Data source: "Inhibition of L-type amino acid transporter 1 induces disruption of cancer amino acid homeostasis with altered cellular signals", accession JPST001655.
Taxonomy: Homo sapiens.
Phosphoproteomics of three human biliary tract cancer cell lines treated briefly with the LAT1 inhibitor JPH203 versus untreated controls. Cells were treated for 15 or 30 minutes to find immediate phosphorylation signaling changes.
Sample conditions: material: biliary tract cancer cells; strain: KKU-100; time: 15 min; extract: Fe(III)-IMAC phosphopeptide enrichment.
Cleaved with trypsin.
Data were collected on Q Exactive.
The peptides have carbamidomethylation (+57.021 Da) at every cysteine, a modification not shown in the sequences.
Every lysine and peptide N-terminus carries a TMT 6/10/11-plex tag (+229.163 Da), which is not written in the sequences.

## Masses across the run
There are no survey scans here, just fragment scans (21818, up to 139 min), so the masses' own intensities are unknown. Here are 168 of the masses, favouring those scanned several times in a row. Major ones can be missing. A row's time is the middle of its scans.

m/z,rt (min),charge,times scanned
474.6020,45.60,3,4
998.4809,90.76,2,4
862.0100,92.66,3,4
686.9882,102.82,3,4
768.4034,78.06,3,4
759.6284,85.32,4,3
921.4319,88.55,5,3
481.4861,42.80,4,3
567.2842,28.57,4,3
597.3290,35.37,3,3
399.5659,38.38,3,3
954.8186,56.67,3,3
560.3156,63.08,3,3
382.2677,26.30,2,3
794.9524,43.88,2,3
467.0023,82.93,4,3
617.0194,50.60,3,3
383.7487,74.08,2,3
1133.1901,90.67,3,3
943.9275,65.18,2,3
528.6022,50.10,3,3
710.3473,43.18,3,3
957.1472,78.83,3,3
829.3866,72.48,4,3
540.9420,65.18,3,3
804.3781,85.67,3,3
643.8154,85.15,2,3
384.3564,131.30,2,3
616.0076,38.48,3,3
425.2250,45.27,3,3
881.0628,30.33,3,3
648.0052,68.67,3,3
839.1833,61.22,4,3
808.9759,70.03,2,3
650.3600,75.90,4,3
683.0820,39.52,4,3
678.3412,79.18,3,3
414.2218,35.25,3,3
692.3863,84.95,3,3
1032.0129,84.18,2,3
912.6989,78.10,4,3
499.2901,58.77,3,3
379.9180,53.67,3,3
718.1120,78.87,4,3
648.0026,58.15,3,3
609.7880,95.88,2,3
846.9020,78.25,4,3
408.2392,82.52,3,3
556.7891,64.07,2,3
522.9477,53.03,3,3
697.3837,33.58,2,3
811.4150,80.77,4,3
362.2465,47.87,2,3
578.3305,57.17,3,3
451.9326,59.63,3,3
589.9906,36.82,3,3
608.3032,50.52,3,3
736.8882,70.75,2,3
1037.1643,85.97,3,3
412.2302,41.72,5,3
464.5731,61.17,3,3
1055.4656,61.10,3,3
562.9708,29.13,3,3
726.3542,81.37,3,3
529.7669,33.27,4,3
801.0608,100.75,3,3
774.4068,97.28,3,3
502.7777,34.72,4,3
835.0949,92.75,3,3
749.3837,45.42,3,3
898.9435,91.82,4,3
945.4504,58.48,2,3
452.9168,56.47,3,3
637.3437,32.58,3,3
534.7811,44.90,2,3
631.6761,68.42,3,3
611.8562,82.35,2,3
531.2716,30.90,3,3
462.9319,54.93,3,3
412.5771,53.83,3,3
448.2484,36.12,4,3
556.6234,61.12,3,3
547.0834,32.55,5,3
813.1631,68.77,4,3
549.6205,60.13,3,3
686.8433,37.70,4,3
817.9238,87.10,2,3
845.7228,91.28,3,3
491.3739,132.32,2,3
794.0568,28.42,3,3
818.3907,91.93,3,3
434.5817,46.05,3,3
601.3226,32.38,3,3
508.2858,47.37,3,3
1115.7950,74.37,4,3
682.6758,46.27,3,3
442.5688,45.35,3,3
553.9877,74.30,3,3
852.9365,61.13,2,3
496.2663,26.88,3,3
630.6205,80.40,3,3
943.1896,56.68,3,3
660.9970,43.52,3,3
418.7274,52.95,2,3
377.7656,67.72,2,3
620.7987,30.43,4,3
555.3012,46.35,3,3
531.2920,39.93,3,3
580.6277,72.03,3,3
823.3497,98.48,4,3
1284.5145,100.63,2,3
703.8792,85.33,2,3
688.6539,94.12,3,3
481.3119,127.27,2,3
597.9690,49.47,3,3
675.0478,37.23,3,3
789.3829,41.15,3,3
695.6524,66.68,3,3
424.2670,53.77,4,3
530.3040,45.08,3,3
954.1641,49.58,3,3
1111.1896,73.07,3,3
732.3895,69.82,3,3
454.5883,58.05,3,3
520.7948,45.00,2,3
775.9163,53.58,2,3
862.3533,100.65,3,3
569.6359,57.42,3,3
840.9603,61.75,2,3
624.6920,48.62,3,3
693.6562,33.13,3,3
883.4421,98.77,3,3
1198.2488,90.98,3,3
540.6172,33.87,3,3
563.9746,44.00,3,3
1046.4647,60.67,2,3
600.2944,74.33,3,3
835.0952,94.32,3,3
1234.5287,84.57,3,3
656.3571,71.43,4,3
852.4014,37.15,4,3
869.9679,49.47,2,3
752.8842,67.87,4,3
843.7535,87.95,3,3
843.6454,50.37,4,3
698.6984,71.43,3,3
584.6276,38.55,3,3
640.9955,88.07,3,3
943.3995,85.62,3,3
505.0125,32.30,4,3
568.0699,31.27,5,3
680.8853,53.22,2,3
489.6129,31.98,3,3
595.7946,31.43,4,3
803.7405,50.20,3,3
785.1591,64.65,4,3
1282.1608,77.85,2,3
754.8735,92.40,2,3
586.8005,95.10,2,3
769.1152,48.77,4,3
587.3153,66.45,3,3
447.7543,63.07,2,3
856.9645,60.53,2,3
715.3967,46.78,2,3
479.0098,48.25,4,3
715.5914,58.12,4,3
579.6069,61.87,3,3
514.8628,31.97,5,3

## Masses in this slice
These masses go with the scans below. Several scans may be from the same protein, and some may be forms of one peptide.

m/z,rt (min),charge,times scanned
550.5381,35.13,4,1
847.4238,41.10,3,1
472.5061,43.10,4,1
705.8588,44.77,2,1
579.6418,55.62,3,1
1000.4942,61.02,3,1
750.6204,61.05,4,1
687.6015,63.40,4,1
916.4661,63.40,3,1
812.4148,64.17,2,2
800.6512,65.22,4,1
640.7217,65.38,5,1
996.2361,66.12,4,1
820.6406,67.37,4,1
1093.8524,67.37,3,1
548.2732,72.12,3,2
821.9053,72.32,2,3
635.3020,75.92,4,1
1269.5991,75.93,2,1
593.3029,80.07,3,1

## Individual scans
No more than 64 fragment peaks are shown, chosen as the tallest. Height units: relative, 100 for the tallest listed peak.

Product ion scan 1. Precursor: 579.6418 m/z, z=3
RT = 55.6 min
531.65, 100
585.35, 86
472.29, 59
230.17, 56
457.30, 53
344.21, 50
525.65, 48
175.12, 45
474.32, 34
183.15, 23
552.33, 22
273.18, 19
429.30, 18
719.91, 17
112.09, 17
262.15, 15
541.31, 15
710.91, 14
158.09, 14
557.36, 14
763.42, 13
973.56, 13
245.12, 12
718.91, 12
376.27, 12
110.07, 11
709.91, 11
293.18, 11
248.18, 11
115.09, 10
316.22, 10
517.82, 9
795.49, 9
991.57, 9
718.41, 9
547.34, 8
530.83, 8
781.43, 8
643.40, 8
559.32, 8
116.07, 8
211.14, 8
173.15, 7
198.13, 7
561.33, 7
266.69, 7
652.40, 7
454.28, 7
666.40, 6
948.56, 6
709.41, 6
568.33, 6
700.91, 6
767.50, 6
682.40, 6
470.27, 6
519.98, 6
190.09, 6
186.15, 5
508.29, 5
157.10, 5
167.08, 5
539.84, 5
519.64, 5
Ranking:
1) NLQPLM[+15.9949]RS[+79.9663]PISR (99%)
Ion assignments:
y1 +R: 175.12
y2 +S: 262.15
y4 +PI: 472.29
b1 +N: 344.21
b2 +L: 457.30
b3 +Q: 585.35
b4 +P: 682.40
b5 +L: 795.49
y1-NH3: 158.09
y2-NH3: 245.12
y4-H2O: 454.28
y5-H3PO4: 541.31
b3-NH3: 568.33
a1: 316.22
a2: 429.30
a3: 557.36
a5: 767.50
imm R-NH3: 112.09
intact tag: 230.17

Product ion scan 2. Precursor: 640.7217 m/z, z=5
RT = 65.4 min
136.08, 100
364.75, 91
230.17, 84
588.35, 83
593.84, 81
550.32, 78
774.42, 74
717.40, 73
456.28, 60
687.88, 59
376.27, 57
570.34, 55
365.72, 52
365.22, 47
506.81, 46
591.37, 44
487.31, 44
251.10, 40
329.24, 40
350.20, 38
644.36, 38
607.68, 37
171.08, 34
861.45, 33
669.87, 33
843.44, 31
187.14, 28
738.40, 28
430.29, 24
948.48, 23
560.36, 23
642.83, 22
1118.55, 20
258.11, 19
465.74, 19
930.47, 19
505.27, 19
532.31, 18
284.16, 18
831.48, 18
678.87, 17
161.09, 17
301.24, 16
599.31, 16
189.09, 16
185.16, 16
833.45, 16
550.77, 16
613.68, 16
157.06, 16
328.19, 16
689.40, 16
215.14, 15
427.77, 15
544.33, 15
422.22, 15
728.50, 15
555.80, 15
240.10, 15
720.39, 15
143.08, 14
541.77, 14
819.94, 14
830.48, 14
Ranking:
1) VTGTEGSSSTLVDYTSTSSTGGS[+79.9663]PVRK (99%)
Ion assignments:
y1 +K: 376.27
y4 +PVR: 728.50
y4 2+: 364.75
y7 2+ +GGS[+79.9663]: 505.27
y8 2+ +T: 555.80
y9 2+ +S: 599.31
y10 2+ +S: 642.83
b1 +V: 329.24
b2 +T: 430.29
b3 +G: 487.31
b4 +T: 588.35
b5 +E: 717.40
b6 +G: 774.42
b7 +S: 861.45
b8 +S: 948.48
y6-H3PO4 2+: 427.77
y7-H3PO4 2+: 456.28
y8-H3PO4 2+: 506.81
y9-H3PO4 2+: 550.32
y10-H3PO4 2+: 593.84
y11-H3PO4 2+: 644.36
y12-H3PO4 2+: 687.88
y13-H3PO4 2+: 738.40
y14-H3PO4 2+: 819.94
b4-H2O: 570.34
b7-H2O: 843.44
b8-H2O: 930.47
b10-H2O: 1118.55
a1: 301.24
a4: 560.36
a5: 689.40
a7: 833.45
internal-ST-CO: 161.09
internal-ST-H2O: 171.08
internal-TL-CO: 187.14
internal-ST: 189.09
internal-TL: 215.14
internal-LVD: 328.19
imm Y: 136.08
intact tag: 230.17

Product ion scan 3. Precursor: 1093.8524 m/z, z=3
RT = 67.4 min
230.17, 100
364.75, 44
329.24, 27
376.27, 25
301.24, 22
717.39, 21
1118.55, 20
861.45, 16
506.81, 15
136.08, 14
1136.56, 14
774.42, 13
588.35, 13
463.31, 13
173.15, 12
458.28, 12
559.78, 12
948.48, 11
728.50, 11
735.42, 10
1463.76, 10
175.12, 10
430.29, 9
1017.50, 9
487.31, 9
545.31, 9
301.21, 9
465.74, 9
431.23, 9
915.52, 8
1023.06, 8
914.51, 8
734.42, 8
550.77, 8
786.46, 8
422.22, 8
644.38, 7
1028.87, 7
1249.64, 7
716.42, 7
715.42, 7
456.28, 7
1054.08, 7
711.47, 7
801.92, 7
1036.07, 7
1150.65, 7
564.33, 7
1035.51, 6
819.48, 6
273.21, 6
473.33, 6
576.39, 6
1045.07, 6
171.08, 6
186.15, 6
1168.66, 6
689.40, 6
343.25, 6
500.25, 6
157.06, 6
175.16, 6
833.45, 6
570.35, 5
Ranking:
1) VTGTEGSSSTLVDYTSTSS[+79.9663]TGGS[+79.9663]PVRK (25%)
2) VTGTEGSSSTLVDYTS[+79.9663]TSSTGGS[+79.9663]PVRK (20%)
3) VTGTEGSSSTLVDYTSTS[+79.9663]STGGS[+79.9663]PVRK (15%)
4) VTGTEGSSSTLVDYTST[+79.9663]SSTGGS[+79.9663]PVRK (15%)
Too few site-determining ions to place the modification firmly.
Ion assignments (best match):
y1 +K: 376.27
y4 +PVR: 728.50
y4 2+: 364.75
b1 +V: 329.24
b2 +T: 430.29
b3 +G: 487.31
b4 +T: 588.35
b5 +E: 717.39
b6 +G: 774.42
b7 +S: 861.45
b8 +S: 948.48
b9 +S: 1035.51
b10 +T: 1136.56
b11 +L: 1249.64
y4-NH3: 711.47
y7-H3PO4 2+: 456.28
y8-H3PO4 2+: 506.81
b4-H2O: 570.35
b9-H2O: 1017.50
b10-H2O: 1118.55
a1: 301.24
a5: 689.40
a7: 833.45
imm Y: 136.08
intact tag: 230.17

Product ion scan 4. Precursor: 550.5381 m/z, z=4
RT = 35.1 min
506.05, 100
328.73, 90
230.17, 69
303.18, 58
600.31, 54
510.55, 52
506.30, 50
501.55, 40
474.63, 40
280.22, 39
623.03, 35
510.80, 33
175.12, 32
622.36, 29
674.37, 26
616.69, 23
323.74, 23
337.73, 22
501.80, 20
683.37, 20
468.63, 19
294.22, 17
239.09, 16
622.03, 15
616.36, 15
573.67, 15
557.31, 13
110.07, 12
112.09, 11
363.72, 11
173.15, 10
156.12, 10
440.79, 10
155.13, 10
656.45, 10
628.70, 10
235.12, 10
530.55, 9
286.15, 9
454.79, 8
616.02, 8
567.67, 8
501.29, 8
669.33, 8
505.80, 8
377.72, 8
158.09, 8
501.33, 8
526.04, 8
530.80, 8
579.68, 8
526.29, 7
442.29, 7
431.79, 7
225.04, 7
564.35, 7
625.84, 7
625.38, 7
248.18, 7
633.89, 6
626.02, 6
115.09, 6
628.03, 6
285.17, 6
Ranking:
1) KS[+79.9663]PHSKS[+79.9663]PAEQR (90%)
2) KS[+79.9663]PHS[+79.9663]KSPAEQR (5%)
Too few site-determining ions to place the modification firmly.
Ion assignments (best match):
y1 +R: 175.12
y2 +Q: 303.18
y5 +PAE: 600.31
b1 2+ +K: 294.22
b2 2+ +S[+79.9663]: 377.72
y1-NH3: 158.09
y2-H2O: 285.17
y2-NH3: 286.15
y6-H3PO4: 669.33
y8-H3PO4 2+: 557.31
y9-H3PO4 2+: 625.84
y10-H3PO4 2+: 674.37
b2-H3PO4: 656.45
b2-H3PO4 2+: 328.73
prec-H3PO4 4+: 526.04
imm H: 110.07
imm R-NH3: 112.09
intact tag: 230.17
prec-H3PO4 4+ 13C: 526.29

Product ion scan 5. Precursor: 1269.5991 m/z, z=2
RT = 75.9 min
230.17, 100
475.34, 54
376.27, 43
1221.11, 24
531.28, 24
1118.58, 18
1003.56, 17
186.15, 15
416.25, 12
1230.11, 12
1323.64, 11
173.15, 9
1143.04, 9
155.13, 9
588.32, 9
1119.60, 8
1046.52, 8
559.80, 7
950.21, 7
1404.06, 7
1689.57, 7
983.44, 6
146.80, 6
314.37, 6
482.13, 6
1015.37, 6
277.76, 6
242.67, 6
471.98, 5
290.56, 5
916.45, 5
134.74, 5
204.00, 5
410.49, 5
Ranking:
1) WDKDDFES[+79.9663]EEEDVK (99%)
Ion assignments:
y1 +K: 376.27
y2 +V: 475.34
b1 +W: 416.25
b2 +D: 531.28
b4 +KD: 1003.56
b5 +D: 1118.58
y7-H3PO4: 1046.52
b12-H3PO4 2+: 983.44
internal-DKD: 588.32
intact tag: 230.17

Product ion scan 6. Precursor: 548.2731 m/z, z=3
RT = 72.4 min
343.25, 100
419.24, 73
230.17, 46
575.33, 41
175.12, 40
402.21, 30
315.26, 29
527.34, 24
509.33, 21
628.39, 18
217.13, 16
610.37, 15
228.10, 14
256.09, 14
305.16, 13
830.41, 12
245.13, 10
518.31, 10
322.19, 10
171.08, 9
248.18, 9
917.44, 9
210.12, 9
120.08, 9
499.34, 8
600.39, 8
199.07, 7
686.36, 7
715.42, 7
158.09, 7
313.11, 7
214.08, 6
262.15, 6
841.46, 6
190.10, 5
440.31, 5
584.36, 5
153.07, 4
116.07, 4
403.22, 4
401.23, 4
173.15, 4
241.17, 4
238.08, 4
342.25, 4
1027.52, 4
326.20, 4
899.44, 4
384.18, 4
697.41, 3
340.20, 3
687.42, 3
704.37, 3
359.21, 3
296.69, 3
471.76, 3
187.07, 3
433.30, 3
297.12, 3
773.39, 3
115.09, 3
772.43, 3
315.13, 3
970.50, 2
Ranking:
1) LPSTSGS[+79.9663]EGVPFR (99%)
Ion assignments:
y1 +R: 175.12
y2 +F: 322.19
y3 +P: 419.24
y3 2+: 210.12
y4 +V: 518.31
y5 +G: 575.33
y6 +E: 704.37
b1 +L: 343.25
b2 +P: 440.31
b3 +S: 527.34
b4 +T: 628.39
b5 +S: 715.42
b6 +G: 772.43
y1-NH3: 158.09
y2-NH3: 305.16
y3-H2O: 401.23
y3-NH3: 402.21
y6-H2O: 686.36
y7-H3PO4: 773.39
y8-H3PO4: 830.41
y9-H3PO4: 917.44
b3-H2O: 509.33
b4-H2O: 610.37
b5-H2O: 697.41
b7-H3PO4: 841.46
b8-H3PO4: 970.50
b9-H3PO4: 1027.52
a1: 315.26
a3: 499.34
a4: 600.39
a5: 687.42
internal-EG: 187.07
internal-PF-CO: 217.13
internal-PF: 245.13
imm F: 120.08
intact tag: 230.17

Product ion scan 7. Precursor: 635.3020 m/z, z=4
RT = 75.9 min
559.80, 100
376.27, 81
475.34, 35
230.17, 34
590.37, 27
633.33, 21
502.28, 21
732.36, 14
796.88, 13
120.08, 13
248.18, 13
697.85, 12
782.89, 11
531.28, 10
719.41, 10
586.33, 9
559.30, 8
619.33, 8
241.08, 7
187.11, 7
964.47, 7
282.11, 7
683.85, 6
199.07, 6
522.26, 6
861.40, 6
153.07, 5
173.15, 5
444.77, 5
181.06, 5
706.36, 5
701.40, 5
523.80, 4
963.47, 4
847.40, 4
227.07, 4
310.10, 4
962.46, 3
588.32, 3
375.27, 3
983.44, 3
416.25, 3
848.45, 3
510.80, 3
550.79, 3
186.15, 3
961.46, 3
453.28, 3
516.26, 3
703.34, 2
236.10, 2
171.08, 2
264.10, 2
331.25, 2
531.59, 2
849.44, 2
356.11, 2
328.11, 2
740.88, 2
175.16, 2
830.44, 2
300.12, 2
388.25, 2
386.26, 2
The same neutral mass as scan 5, at another charge and at about the same time. The peaks in common include that scan's b1, b2, y1 and y2.
Ranking:
1) WDKDDFES[+79.9663]EEEDVK (99%)
Ion assignments:
y1 +K: 376.27
y2 +V: 475.34
y3 +D: 590.37
y4 +E: 719.41
y5 +E: 848.45
b1 +W: 416.25
b2 +D: 531.28
b3 2+ +K: 444.77
b4 2+ +D: 502.28
b5 2+ +D: 559.80
b6 2+ +F: 633.33
b7 2+ +E: 697.85
y4-H2O: 701.40
y5-H2O: 830.44
b5-H2O 2+: 550.79
b8-H3PO4 2+: 732.36
b9-H3PO4 2+: 796.88
b10-H3PO4 2+: 861.40
b12-H3PO4 2+: 983.44
a1: 388.25
internal-DKD: 588.32
internal-DKDD: 703.34
imm F: 120.08
intact tag: 230.17

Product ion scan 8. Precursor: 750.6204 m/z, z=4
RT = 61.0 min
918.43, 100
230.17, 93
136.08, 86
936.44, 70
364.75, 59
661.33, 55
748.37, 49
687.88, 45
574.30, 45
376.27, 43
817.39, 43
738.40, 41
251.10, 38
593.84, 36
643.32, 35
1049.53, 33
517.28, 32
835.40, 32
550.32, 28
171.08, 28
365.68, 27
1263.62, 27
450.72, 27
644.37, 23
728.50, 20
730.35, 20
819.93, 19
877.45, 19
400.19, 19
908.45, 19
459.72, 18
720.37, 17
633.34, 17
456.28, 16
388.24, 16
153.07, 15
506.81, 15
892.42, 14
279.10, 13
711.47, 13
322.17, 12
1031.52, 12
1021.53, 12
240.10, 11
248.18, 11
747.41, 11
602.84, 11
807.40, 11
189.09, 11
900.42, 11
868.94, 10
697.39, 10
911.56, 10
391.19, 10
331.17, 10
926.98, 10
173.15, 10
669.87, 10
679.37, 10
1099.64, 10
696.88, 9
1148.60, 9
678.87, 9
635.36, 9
Relative to scan 2, the neutral mass is about 200.12 Da lighter. Shared peaks include that scan's y1, y4 and y4 2+. Moved by the same mass: scan 2's b4 to 388.24 (b2 here), b5 to 517.28 (b3 here), b6 to 574.30 (b4 here), b7 to 661.33 (b5 here), b8 to 748.37 (b6 here).
Ranking:
1) GTEGSSSTLVDYTSTSSTGGS[+79.9663]PVRK (98%)
Ion assignments:
y1 +K: 376.27
y4 +PVR: 728.50
y4 2+: 364.75
b2 +GT: 388.24
b3 +E: 517.28
b4 +G: 574.30
b5 +S: 661.33
b6 +S: 748.37
b7 +S: 835.40
b8 +T: 936.44
b9 +L: 1049.53
b10 +V: 1148.60
b11 +D: 1263.62
y4-NH3: 711.47
y7-H3PO4: 911.56
y7-H3PO4 2+: 456.28
y8-H3PO4 2+: 506.81
y9-H3PO4: 1099.64
y9-H3PO4 2+: 550.32
y10-H3PO4 2+: 593.84
y11-H3PO4 2+: 644.37
y12-H3PO4 2+: 687.88
y13-H3PO4 2+: 738.40
y14-H3PO4 2+: 819.93
y15-H3PO4 2+: 877.45
y16-H3PO4 2+: 926.98
b5-H2O: 643.32
b6-H2O: 730.35
b7-H2O: 817.39
b8-H2O: 918.43
b9-H2O: 1031.52
a5: 633.34
a6: 720.37
a7: 807.40
a8: 908.45
a9: 1021.53
internal-ST-H2O: 171.08
internal-ST: 189.09
internal-DY-CO: 251.10
internal-DY: 279.10
imm Y: 136.08
intact tag: 230.17

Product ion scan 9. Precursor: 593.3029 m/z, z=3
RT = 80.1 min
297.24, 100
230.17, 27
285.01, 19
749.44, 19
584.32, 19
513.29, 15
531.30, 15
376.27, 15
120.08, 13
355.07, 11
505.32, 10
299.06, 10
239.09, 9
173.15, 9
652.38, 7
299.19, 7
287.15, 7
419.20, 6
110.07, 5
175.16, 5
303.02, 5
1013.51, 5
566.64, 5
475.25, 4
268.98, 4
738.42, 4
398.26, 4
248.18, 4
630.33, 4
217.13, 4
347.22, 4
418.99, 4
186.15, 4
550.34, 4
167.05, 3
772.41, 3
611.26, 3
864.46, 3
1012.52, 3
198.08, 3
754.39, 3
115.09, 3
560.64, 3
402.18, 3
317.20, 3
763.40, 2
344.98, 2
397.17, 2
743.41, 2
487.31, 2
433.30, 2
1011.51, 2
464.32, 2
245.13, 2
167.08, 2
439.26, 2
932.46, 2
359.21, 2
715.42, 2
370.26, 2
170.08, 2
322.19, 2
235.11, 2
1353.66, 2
Ranking:
1) S[+79.9663]VDFRDPFEK (99%)
Ion assignments:
y1 +K: 376.27
y2 +E: 505.32
y3 +F: 652.38
y4 +P: 749.44
y5 +D: 864.46
y7 2+ +FR: 584.32
b1 +S[+79.9663]: 397.17
b3 +VD: 611.26
y2-H2O: 487.31
b2-H3PO4: 398.26
b3-H3PO4: 513.29
prec-H3PO4 3+: 560.64
internal-DFR: 419.20
imm F: 120.08
intact tag: 230.17

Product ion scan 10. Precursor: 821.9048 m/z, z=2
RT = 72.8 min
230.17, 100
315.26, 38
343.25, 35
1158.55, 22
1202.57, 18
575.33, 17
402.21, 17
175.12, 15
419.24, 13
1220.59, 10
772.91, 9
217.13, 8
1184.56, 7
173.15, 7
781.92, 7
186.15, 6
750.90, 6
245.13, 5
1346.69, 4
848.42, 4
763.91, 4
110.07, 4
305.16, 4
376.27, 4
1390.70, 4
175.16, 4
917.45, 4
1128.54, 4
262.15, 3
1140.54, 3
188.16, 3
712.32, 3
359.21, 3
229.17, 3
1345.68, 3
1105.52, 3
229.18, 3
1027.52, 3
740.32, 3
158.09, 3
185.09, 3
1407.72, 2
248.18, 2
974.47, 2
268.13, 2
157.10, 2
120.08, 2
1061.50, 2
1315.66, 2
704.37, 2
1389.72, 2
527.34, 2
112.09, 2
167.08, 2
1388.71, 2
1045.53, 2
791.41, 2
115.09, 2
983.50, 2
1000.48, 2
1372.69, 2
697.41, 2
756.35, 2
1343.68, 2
Same neutral mass as scan 6, in a different charge state and at about the same time. A modification may sit on another residue here, which would move the fragments between the two sites. The peaks in common include scan 6's b1, b3, y1, y3, y5 and y6.
Ranking:
1) LPSTS[+79.9663]GSEGVPFR (85%)
2) LPST[+79.9663]SGSEGVPFR (15%)
Too few site-determining ions to place the modification firmly.
Ion assignments (best match):
y1 +R: 175.12
y3 +PF: 419.24
y5 +GV: 575.33
y6 +E: 704.37
y7 +S: 791.41
y8 +G: 848.42
b1 +L: 343.25
b3 +PS: 527.34
y1-NH3: 158.09
y2-NH3: 305.16
y3-NH3: 402.21
y9-H3PO4: 917.45
y11-H3PO4: 1105.52
y12-H3PO4: 1202.57
b5-H3PO4: 697.41
b9-H3PO4: 1027.52
a1: 315.26
prec-H3PO4 2+: 772.91
internal-GV: 157.10
internal-PS-H2O: 167.08
internal-PS: 185.09
internal-PF-CO: 217.13
internal-PF: 245.13
imm R-NH3: 112.09
imm F: 120.08
intact tag: 230.17

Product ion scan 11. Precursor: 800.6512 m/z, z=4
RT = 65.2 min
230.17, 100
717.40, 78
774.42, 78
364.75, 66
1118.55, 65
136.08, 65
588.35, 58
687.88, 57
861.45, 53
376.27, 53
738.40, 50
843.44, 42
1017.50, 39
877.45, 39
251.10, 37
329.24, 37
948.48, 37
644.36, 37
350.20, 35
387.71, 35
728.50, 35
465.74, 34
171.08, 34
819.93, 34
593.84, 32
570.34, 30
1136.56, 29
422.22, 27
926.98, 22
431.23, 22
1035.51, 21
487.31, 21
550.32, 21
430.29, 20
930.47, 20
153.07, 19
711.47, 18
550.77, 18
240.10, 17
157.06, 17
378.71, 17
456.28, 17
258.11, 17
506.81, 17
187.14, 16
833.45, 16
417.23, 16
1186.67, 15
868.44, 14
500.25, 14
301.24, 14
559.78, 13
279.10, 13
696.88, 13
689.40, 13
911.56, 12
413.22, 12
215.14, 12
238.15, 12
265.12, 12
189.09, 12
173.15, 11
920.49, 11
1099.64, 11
Same neutral mass as scan 2, in a different charge state and at about the same time. Recurring here: scan 2's b4, b5, b6, b7, b8, y1, y4 and y4 2+.
Ranking:
1) VTGTEGSSSTLVDYTSTSSTGGS[+79.9663]PVRK (98%)
Ion assignments:
y1 +K: 376.27
y4 +PVR: 728.50
y4 2+: 364.75
b1 +V: 329.24
b2 +T: 430.29
b3 +G: 487.31
b4 +T: 588.35
b5 +E: 717.40
b6 +G: 774.42
b7 +S: 861.45
b8 +S: 948.48
b9 +S: 1035.51
b10 +T: 1136.56
y4-NH3: 711.47
y7-H3PO4: 911.56
y7-H3PO4 2+: 456.28
y8-H3PO4 2+: 506.81
y9-H3PO4: 1099.64
y9-H3PO4 2+: 550.32
y10-H3PO4: 1186.67
y10-H3PO4 2+: 593.84
y11-H3PO4 2+: 644.36
y12-H3PO4 2+: 687.88
y13-H3PO4 2+: 738.40
y14-H3PO4 2+: 819.93
y15-H3PO4 2+: 877.45
y16-H3PO4 2+: 926.98
b4-H2O: 570.34
b7-H2O: 843.44
b8-H2O: 930.47
b9-H2O: 1017.50
b10-H2O: 1118.55
a1: 301.24
a5: 689.40
a7: 833.45
a8: 920.49
internal-ST-H2O: 171.08
internal-TL-CO: 187.14
internal-ST: 189.09
internal-TL: 215.14
internal-DY-CO: 251.10
internal-YT: 265.12
internal-DY: 279.10
imm Y: 136.08
intact tag: 230.17

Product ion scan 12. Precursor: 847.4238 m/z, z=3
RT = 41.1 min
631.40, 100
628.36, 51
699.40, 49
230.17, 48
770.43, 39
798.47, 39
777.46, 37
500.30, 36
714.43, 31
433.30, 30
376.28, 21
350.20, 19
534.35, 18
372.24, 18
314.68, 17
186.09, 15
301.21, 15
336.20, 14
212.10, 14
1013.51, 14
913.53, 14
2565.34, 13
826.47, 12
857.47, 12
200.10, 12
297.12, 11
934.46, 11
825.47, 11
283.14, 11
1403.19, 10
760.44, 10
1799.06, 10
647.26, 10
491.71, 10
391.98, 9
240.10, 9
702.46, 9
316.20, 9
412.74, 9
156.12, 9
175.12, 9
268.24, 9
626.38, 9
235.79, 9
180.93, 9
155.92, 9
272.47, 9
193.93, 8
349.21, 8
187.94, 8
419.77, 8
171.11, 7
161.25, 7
Ranking:
1) AAQQAASSSGQGQQAQT[+79.9663]PTGK (99%)
Ion assignments:
y1 +K: 376.28
y2 +G: 433.30
y3 +T: 534.35
y4 +P: 631.40
y4 2+: 316.20
b1 +A: 301.21
b2 +A: 372.24
b3 +Q: 500.30
b4 +Q: 628.36
b5 +A: 699.40
b6 +A: 770.43
b7 +S: 857.47
y5-H3PO4: 714.43
y7-H3PO4: 913.53
b9-H2O: 1013.51
internal-GQ: 186.09
internal-AQ: 200.10
intact tag: 230.17

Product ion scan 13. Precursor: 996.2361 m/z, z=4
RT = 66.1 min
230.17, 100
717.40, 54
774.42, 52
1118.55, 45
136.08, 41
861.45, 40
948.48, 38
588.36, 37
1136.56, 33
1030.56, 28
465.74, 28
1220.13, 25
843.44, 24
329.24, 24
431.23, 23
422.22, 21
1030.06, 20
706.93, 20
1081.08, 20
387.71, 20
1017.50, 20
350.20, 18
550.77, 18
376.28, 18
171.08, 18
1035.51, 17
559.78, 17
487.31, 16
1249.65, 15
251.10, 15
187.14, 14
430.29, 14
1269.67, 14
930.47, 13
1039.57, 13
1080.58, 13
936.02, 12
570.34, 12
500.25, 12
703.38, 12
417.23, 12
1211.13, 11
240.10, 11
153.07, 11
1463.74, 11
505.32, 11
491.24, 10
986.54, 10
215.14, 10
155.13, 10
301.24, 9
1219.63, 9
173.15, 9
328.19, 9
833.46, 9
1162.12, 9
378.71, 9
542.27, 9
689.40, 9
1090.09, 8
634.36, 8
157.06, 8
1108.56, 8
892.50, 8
Ranking:
1) VTGTEGSSSTLVDYTSTSSTGGS[+79.9663]PVRKS[+79.9663]EEK (30%)
2) VTGTEGSSSTLVDYTSTS[+79.9663]STGGSPVRKS[+79.9663]EEK (10%)
3) VTGTEGSSSTLVDYTS[+79.9663]TSSTGGSPVRKS[+79.9663]EEK (5%)
4) VTGTEGSSSTLVDYTSTSS[+79.9663]TGGSPVRKS[+79.9663]EEK (5%)
Too few site-determining ions to place the modification firmly.
Ion assignments (best match):
y1 +K: 376.28
y2 +E: 505.32
y3 +E: 634.36
b1 +V: 329.24
b2 +T: 430.29
b3 +G: 487.31
b4 +T: 588.36
b5 +E: 717.40
b6 +G: 774.42
b7 +S: 861.45
b8 +S: 948.48
b9 +S: 1035.51
b10 +T: 1136.56
b11 +L: 1249.65
b13 +VD: 1463.74
y4-H3PO4: 703.38
y8-H3PO4 2+: 706.93
b4-H2O: 570.34
b7-H2O: 843.44
b8-H2O: 930.47
b9-H2O: 1017.50
b10-H2O: 1118.55
a1: 301.24
a5: 689.40
a7: 833.46
a10: 1108.56
internal-TL-CO: 187.14
internal-TL: 215.14
internal-LVD: 328.19
imm Y: 136.08
intact tag: 230.17

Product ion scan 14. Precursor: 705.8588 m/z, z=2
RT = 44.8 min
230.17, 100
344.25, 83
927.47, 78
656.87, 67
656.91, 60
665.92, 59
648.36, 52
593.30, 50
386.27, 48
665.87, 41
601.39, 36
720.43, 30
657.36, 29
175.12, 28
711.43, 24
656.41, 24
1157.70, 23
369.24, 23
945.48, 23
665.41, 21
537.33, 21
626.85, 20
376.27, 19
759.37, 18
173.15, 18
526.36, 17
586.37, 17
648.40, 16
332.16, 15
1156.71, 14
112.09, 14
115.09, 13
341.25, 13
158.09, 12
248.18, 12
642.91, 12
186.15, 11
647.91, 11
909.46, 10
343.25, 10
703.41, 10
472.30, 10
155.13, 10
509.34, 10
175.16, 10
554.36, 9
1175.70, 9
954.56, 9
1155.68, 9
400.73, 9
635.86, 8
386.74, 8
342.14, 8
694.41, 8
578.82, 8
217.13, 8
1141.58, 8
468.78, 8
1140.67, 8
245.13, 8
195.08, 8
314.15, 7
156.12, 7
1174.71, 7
Ranking:
1) RPAPS[+79.9663]PFSSR (90%)
Ion assignments:
y1 +R: 175.12
y5: 593.30
b1 +R: 386.27
b3 +PA: 554.36
y1-NH3: 158.09
y2-NH3: 245.13
y3-NH3: 332.16
y7-H3PO4: 759.37
y9-H3PO4: 927.47
b3-NH3: 537.33
b5-H3PO4: 720.43
a3: 526.36
prec-H3PO4 2+: 656.87
imm R-NH3: 112.09
intact tag: 230.17

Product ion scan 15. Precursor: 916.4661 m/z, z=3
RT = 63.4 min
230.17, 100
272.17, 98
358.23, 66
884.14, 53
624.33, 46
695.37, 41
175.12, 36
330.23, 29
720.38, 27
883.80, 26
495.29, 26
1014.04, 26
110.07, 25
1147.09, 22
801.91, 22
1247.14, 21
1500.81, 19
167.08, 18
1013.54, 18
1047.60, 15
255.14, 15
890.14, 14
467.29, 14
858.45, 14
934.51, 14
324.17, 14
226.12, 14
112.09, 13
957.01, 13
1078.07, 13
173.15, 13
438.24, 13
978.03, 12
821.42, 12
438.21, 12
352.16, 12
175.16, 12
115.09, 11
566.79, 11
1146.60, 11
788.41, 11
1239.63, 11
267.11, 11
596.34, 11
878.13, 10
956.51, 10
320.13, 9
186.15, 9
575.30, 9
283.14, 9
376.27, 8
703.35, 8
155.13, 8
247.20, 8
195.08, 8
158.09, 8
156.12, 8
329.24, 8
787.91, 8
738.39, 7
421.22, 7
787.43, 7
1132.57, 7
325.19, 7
Ranking:
1) QHEAPSNRPLNELLTPQGPS[+79.9663]PR (90%)
2) QHEAPSNRPLNELLT[+79.9663]PQGPSPR (5%)
Too few site-determining ions to place the modification firmly.
Ion assignments (best match):
y1 +R: 175.12
y2 +P: 272.17
b1 +Q: 358.23
b2 +H: 495.29
b3 +E: 624.33
b4 +A: 695.37
b8 2+: 575.30
b12 2+: 801.91
b13 2+ +L: 858.45
b16 2+ +LTP: 1014.04
b17 2+ +Q: 1078.07
y1-NH3: 158.09
y2-NH3: 255.14
y4-H3PO4: 438.24
y7-H3PO4: 720.38
y8-H3PO4: 821.42
y9-H3PO4: 934.51
y10-H3PO4: 1047.60
y14-H3PO4: 1500.81
y18-H3PO4 2+: 978.03
y19-H3PO4 2+: 1013.54
b8-NH3: 1132.57
b8-NH3 2+: 566.79
b15-H2O 2+: 956.51
b15-NH3 2+: 957.01
b19-NH3 2+: 1146.60
a1: 330.23
a2: 467.29
a3: 596.34
prec-H3PO4 3+: 883.80
internal-PQ: 226.12
internal-HE: 267.11
internal-PQG: 283.14
internal-PLN: 325.19
imm H: 110.07
imm R-NH3: 112.09
intact tag: 230.17
prec-H3PO4 3+ 13C: 884.14
b19-NH3 2+ 13C: 1147.09

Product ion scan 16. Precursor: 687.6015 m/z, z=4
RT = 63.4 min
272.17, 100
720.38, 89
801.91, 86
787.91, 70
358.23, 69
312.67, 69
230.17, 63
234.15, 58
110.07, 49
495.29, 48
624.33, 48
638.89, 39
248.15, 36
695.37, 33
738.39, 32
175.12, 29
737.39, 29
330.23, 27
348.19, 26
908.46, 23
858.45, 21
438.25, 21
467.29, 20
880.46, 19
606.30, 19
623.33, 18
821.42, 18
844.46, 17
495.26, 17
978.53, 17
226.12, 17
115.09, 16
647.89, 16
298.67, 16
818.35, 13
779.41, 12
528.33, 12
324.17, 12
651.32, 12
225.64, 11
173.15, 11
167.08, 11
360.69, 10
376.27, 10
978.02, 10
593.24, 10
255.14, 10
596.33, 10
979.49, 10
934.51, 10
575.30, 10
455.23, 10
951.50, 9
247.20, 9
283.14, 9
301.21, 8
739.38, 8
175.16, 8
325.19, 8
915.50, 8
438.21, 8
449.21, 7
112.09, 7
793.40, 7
The same neutral mass as scan 15, in a different charge state and at about the same time. Recurring here: that scan's b1, b3, b4, b8 2+, b12 2+, b13 2+, y1 and y2.
Ranking:
1) QHEAPSNRPLNELLTPQGPS[+79.9663]PR (99%)
Ion assignments:
y1 +R: 175.12
y2 +P: 272.17
y5 +GPS[+79.9663]: 593.24
y7 +PQ: 818.35
b1 +Q: 358.23
b2 2+ +H: 248.15
b3 +E: 624.33
b3 2+: 312.67
b4 +A: 695.37
b4 2+: 348.19
b8 2+: 575.30
b11 2+ +PLN: 737.39
b12 2+ +E: 801.91
b13 2+ +L: 858.45
y2-NH3: 255.14
y4-H3PO4: 438.25
y5-H3PO4: 495.26
y6-H3PO4: 623.33
y7-H3PO4: 720.38
y7-H3PO4 2+: 360.69
y8-H3PO4: 821.42
y9-H3PO4: 934.51
y18-H3PO4 2+: 978.02
b12-NH3 2+: 793.40
a1: 330.23
a2: 467.29
a3: 596.33
internal-PQ: 226.12
internal-PQG: 283.14
internal-PLN: 325.19
internal-PSNR: 455.23
imm H: 110.07
imm R-NH3: 112.09
intact tag: 230.17
y18-H3PO4 2+ 13C: 978.53

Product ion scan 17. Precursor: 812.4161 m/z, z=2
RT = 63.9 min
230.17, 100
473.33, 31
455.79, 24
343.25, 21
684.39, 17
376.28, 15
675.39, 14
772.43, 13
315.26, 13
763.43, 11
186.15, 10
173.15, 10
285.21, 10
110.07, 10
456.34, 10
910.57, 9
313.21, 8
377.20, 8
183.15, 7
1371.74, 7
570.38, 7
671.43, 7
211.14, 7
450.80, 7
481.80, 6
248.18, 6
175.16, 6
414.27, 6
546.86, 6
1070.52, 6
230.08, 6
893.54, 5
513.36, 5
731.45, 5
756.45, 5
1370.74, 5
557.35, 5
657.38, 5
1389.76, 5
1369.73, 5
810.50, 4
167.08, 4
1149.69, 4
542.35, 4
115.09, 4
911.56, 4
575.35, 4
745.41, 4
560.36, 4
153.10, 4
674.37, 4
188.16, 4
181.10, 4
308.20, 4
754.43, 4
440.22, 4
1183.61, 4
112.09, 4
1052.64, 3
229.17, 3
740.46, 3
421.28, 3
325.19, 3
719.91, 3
Ranking:
1) LLGGTRT[+79.9663]PINDAS (90%)
2) LLGGTRTPINDAS[+79.9663] (5%)
Too few site-determining ions to place the modification firmly.
Ion assignments (best match):
b1 +L: 343.25
b2 +L: 456.34
b3 +G: 513.36
b4 +G: 570.38
b5 +T: 671.43
b6 2+ +R: 414.27
y11-H3PO4: 1070.52
y12-H3PO4: 1183.61
b6-NH3: 810.50
b7-H3PO4: 910.57
b7-H3PO4 2+: 455.79
b11-H3PO4 2+: 675.39
a1: 315.26
prec-H3PO4 2+: 763.43
internal-PIN: 325.19
internal-PIND: 440.22
imm R-NH3: 112.09
intact tag: 230.17

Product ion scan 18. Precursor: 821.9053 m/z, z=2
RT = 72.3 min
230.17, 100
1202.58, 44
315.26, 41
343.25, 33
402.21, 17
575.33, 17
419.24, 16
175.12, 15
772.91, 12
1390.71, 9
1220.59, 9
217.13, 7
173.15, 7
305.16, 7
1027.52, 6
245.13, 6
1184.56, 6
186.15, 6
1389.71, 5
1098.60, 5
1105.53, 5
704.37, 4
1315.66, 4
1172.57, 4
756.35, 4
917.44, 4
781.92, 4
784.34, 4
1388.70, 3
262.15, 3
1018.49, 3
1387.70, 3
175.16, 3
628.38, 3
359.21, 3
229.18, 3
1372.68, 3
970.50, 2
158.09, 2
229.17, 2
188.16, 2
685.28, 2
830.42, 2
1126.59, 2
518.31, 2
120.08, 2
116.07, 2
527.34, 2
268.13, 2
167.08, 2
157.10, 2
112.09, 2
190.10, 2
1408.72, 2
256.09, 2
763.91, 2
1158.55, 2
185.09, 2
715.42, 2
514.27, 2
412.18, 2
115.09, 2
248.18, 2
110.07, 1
Same precursor as scan 10. A modification may sit on another residue here, which would move the fragments between the two sites. The peaks in common include that scan's b1, b3, y1, y3, y5 and y6.
Ranking:
1) LPSTSGS[+79.9663]EGVPFR (95%)
Ion assignments:
y1 +R: 175.12
y3 +PF: 419.24
y4 +V: 518.31
y5 +G: 575.33
y6 +E: 704.37
b1 +L: 343.25
b3 +PS: 527.34
b4 +T: 628.38
b5 +S: 715.42
y1-NH3: 158.09
y2-NH3: 305.16
y3-NH3: 402.21
y8-H3PO4: 830.42
y9-H3PO4: 917.44
y10-H3PO4: 1018.49
y11-H3PO4: 1105.53
y12-H3PO4: 1202.58
b8-H3PO4: 970.50
b9-H3PO4: 1027.52
b10-H3PO4: 1126.59
a1: 315.26
prec-H3PO4 2+: 772.91
internal-GV: 157.10
internal-PS-H2O: 167.08
internal-PS: 185.09
internal-PF-CO: 217.13
internal-PF: 245.13
imm R-NH3: 112.09
imm F: 120.08
intact tag: 230.17

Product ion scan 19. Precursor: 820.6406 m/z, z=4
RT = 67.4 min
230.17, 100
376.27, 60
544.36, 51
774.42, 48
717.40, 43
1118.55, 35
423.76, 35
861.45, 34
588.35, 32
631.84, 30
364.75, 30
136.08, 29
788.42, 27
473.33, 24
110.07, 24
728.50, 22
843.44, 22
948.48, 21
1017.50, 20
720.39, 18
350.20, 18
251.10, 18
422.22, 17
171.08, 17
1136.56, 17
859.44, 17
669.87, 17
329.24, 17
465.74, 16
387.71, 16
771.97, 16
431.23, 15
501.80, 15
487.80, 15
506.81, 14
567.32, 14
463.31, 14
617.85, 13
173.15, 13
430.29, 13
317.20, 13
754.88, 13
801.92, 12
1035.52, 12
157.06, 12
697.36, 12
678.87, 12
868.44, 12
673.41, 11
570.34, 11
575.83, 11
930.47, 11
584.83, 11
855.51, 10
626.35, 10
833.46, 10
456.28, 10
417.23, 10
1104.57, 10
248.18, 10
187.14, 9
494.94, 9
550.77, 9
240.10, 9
Ranking:
1) VTGTEGSSSTLVDYTSTSS[+79.9663]TGGS[+79.9663]PVRK (20%)
2) VTGTEGSSSTLVDY[+79.9663]TSTSSTGGS[+79.9663]PVRK (20%)
3) VTGTEGSSSTLVDYTSTS[+79.9663]STGGS[+79.9663]PVRK (15%)
4) VTGTEGSSSTLVDYTS[+79.9663]TSSTGGS[+79.9663]PVRK (15%)
Too few site-determining ions to place the modification firmly.
Ion assignments (best match):
y1 +K: 376.27
y4 +PVR: 728.50
y4 2+: 364.75
b1 +V: 329.24
b2 +T: 430.29
b4 +GT: 588.35
b5 +E: 717.40
b6 +G: 774.42
b7 +S: 861.45
b8 +S: 948.48
b9 +S: 1035.52
b10 +T: 1136.56
y7-H3PO4 2+: 456.28
y8-H3PO4 2+: 506.81
b4-H2O: 570.34
b7-H2O: 843.44
b8-H2O: 930.47
b9-H2O: 1017.50
b10-H2O: 1118.55
a7: 833.46
imm Y: 136.08
intact tag: 230.17

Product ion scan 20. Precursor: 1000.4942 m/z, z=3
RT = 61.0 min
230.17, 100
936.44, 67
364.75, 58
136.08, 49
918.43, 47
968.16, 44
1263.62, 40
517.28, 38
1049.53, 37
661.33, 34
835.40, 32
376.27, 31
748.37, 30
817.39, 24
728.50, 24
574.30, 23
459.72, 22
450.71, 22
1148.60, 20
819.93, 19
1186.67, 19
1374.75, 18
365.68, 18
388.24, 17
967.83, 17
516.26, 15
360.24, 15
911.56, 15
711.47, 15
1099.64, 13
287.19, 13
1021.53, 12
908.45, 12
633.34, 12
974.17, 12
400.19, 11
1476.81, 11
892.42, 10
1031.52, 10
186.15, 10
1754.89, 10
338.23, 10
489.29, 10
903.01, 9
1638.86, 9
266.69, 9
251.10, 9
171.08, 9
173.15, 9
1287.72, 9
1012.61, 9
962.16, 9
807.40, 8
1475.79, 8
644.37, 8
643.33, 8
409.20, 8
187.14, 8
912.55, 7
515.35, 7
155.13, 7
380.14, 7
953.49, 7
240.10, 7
The same neutral mass as scan 8, at another charge and at about the same time. Shared peaks include that scan's b7, b8, b9, b10, b11, y1, y4 and y4 2+.
Ranking:
1) GTEGSSSTLVDYTSTSSTGGS[+79.9663]PVRK (98%)
Ion assignments:
y1 +K: 376.27
y2 2+ +R: 266.69
y4 +PV: 728.50
y4 2+: 364.75
b1 +G: 287.19
b2 +T: 388.24
b3 +E: 517.28
b4 +G: 574.30
b5 +S: 661.33
b6 +S: 748.37
b7 +S: 835.40
b8 +T: 936.44
b9 +L: 1049.53
b10 +V: 1148.60
b11 +D: 1263.62
y2-NH3: 515.35
y4-NH3: 711.47
y7-H3PO4: 911.56
y8-H3PO4: 1012.61
y9-H3PO4: 1099.64
y10-H3PO4: 1186.67
y11-H3PO4: 1287.72
y11-H3PO4 2+: 644.37
y12-H3PO4: 1374.75
y13-H3PO4: 1475.79
y14-H3PO4: 1638.86
y14-H3PO4 2+: 819.93
b5-H2O: 643.33
b7-H2O: 817.39
b8-H2O: 918.43
b9-H2O: 1031.52
a2: 360.24
a3: 489.29
a5: 633.34
a7: 807.40
a8: 908.45
a9: 1021.53
prec-H3PO4 3+: 967.83
internal-DYT: 380.14
imm Y: 136.08
intact tag: 230.17
prec-H3PO4 3+ 13C: 968.16
y13-H3PO4 13C: 1476.81

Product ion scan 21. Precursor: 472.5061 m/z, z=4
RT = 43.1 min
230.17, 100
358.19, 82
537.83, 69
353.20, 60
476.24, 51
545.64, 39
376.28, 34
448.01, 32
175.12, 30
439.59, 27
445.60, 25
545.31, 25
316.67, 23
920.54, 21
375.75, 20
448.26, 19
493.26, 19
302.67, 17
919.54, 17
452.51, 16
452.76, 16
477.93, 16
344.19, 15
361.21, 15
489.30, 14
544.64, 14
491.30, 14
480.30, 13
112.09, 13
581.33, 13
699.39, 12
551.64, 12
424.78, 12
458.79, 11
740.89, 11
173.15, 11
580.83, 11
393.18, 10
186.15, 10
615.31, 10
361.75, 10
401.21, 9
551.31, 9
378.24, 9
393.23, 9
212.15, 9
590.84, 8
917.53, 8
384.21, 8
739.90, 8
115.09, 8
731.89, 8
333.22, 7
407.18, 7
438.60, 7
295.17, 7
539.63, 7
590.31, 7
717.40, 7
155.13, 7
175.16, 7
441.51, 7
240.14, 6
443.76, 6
Ranking:
1) MDRT[+79.9663]PEKDK (99%)
Ion assignments:
y1 +K: 376.28
y2 +D: 491.30
y3 2+ +K: 424.78
y4 2+ +E: 489.30
y5 2+ +P: 537.83
b1 +M: 361.21
b2 +D: 476.24
b3 2+ +R: 316.67
b4 2+ +T[+79.9663]: 407.18
y4-H2O 2+: 480.30
b3-NH3: 615.31
b4-H3PO4 2+: 358.19
a1: 333.22
prec-H3PO4 4+: 448.01
internal-PEKD: 699.39
imm R-NH3: 112.09
intact tag: 230.17
prec-H3PO4 4+ 13C: 448.26

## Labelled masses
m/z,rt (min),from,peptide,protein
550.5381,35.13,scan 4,KS[+79.9663]PHSKS[+79.9663]PAEQR (site uncertain),ARAF
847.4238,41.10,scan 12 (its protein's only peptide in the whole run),AAQQAASSSGQGQQAQT[+79.9663]PTGK,CSNK1A1 (rests on one peptide)
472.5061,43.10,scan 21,MDRT[+79.9663]PEKDK,RBBP6
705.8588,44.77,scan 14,RPAPS[+79.9663]PFSSR,ATG2B
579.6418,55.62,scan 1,NLQPLM[+15.9949]RS[+79.9663]PISR,RBBP6
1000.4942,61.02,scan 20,GTEGSSSTLVDYTSTSSTGGS[+79.9663]PVRK,RBBP6
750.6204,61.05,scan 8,GTEGSSSTLVDYTSTSSTGGS[+79.9663]PVRK,RBBP6
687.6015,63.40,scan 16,QHEAPSNRPLNELLTPQGPS[+79.9663]PR,ARAF
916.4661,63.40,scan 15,QHEAPSNRPLNELLTPQGPS[+79.9663]PR (site uncertain),ARAF
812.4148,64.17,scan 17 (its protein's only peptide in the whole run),LLGGTRT[+79.9663]PINDAS (site uncertain),SLC35F6 (rests on one peptide)
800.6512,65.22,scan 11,VTGTEGSSSTLVDYTSTSSTGGS[+79.9663]PVRK,RBBP6
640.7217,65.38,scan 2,VTGTEGSSSTLVDYTSTSSTGGS[+79.9663]PVRK,RBBP6
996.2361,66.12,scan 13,VTGTEGSSSTLVDYTSTSSTGGS[+79.9663]PVRKS[+79.9663]EEK (only a guess),"RBBP6, if the peptide is right"
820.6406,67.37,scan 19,VTGTEGSSSTLVDYTSTSS[+79.9663]TGGS[+79.9663]PVRK (only a guess),"RBBP6, if the peptide is right"
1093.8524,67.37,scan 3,VTGTEGSSSTLVDYTSTSS[+79.9663]TGGS[+79.9663]PVRK (only a guess),"RBBP6, if the peptide is right"
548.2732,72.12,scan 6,LPSTSGS[+79.9663]EGVPFR,EPHA2
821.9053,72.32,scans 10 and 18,LPSTSGS[+79.9663]EGVPFR,EPHA2
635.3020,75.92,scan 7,WDKDDFES[+79.9663]EEEDVK,RBBP6
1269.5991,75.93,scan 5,WDKDDFES[+79.9663]EEEDVK,RBBP6
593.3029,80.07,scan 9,S[+79.9663]VDFRDPFEK,RBBP6

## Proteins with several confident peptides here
- Scans 1, 2, 5, 7, 8, 9, 11, 20 and 21: 6 peptides of E3 ubiquitin-protein ligase RBBP6 (RBBP6, Q7Z6E9). These scans cover residues 353-364, 815-824, 1191-1199, 1255-1281 and 1321-1334 of its 1792 residues. Scans 3, 13 and 19 may belong here too.
- Scans 4, 15 and 16: 2 peptides of Serine/threonine-protein kinase A-Raf (ARAF, P10398). These scans cover residues 167-188 and 268-279 of its 606 residues.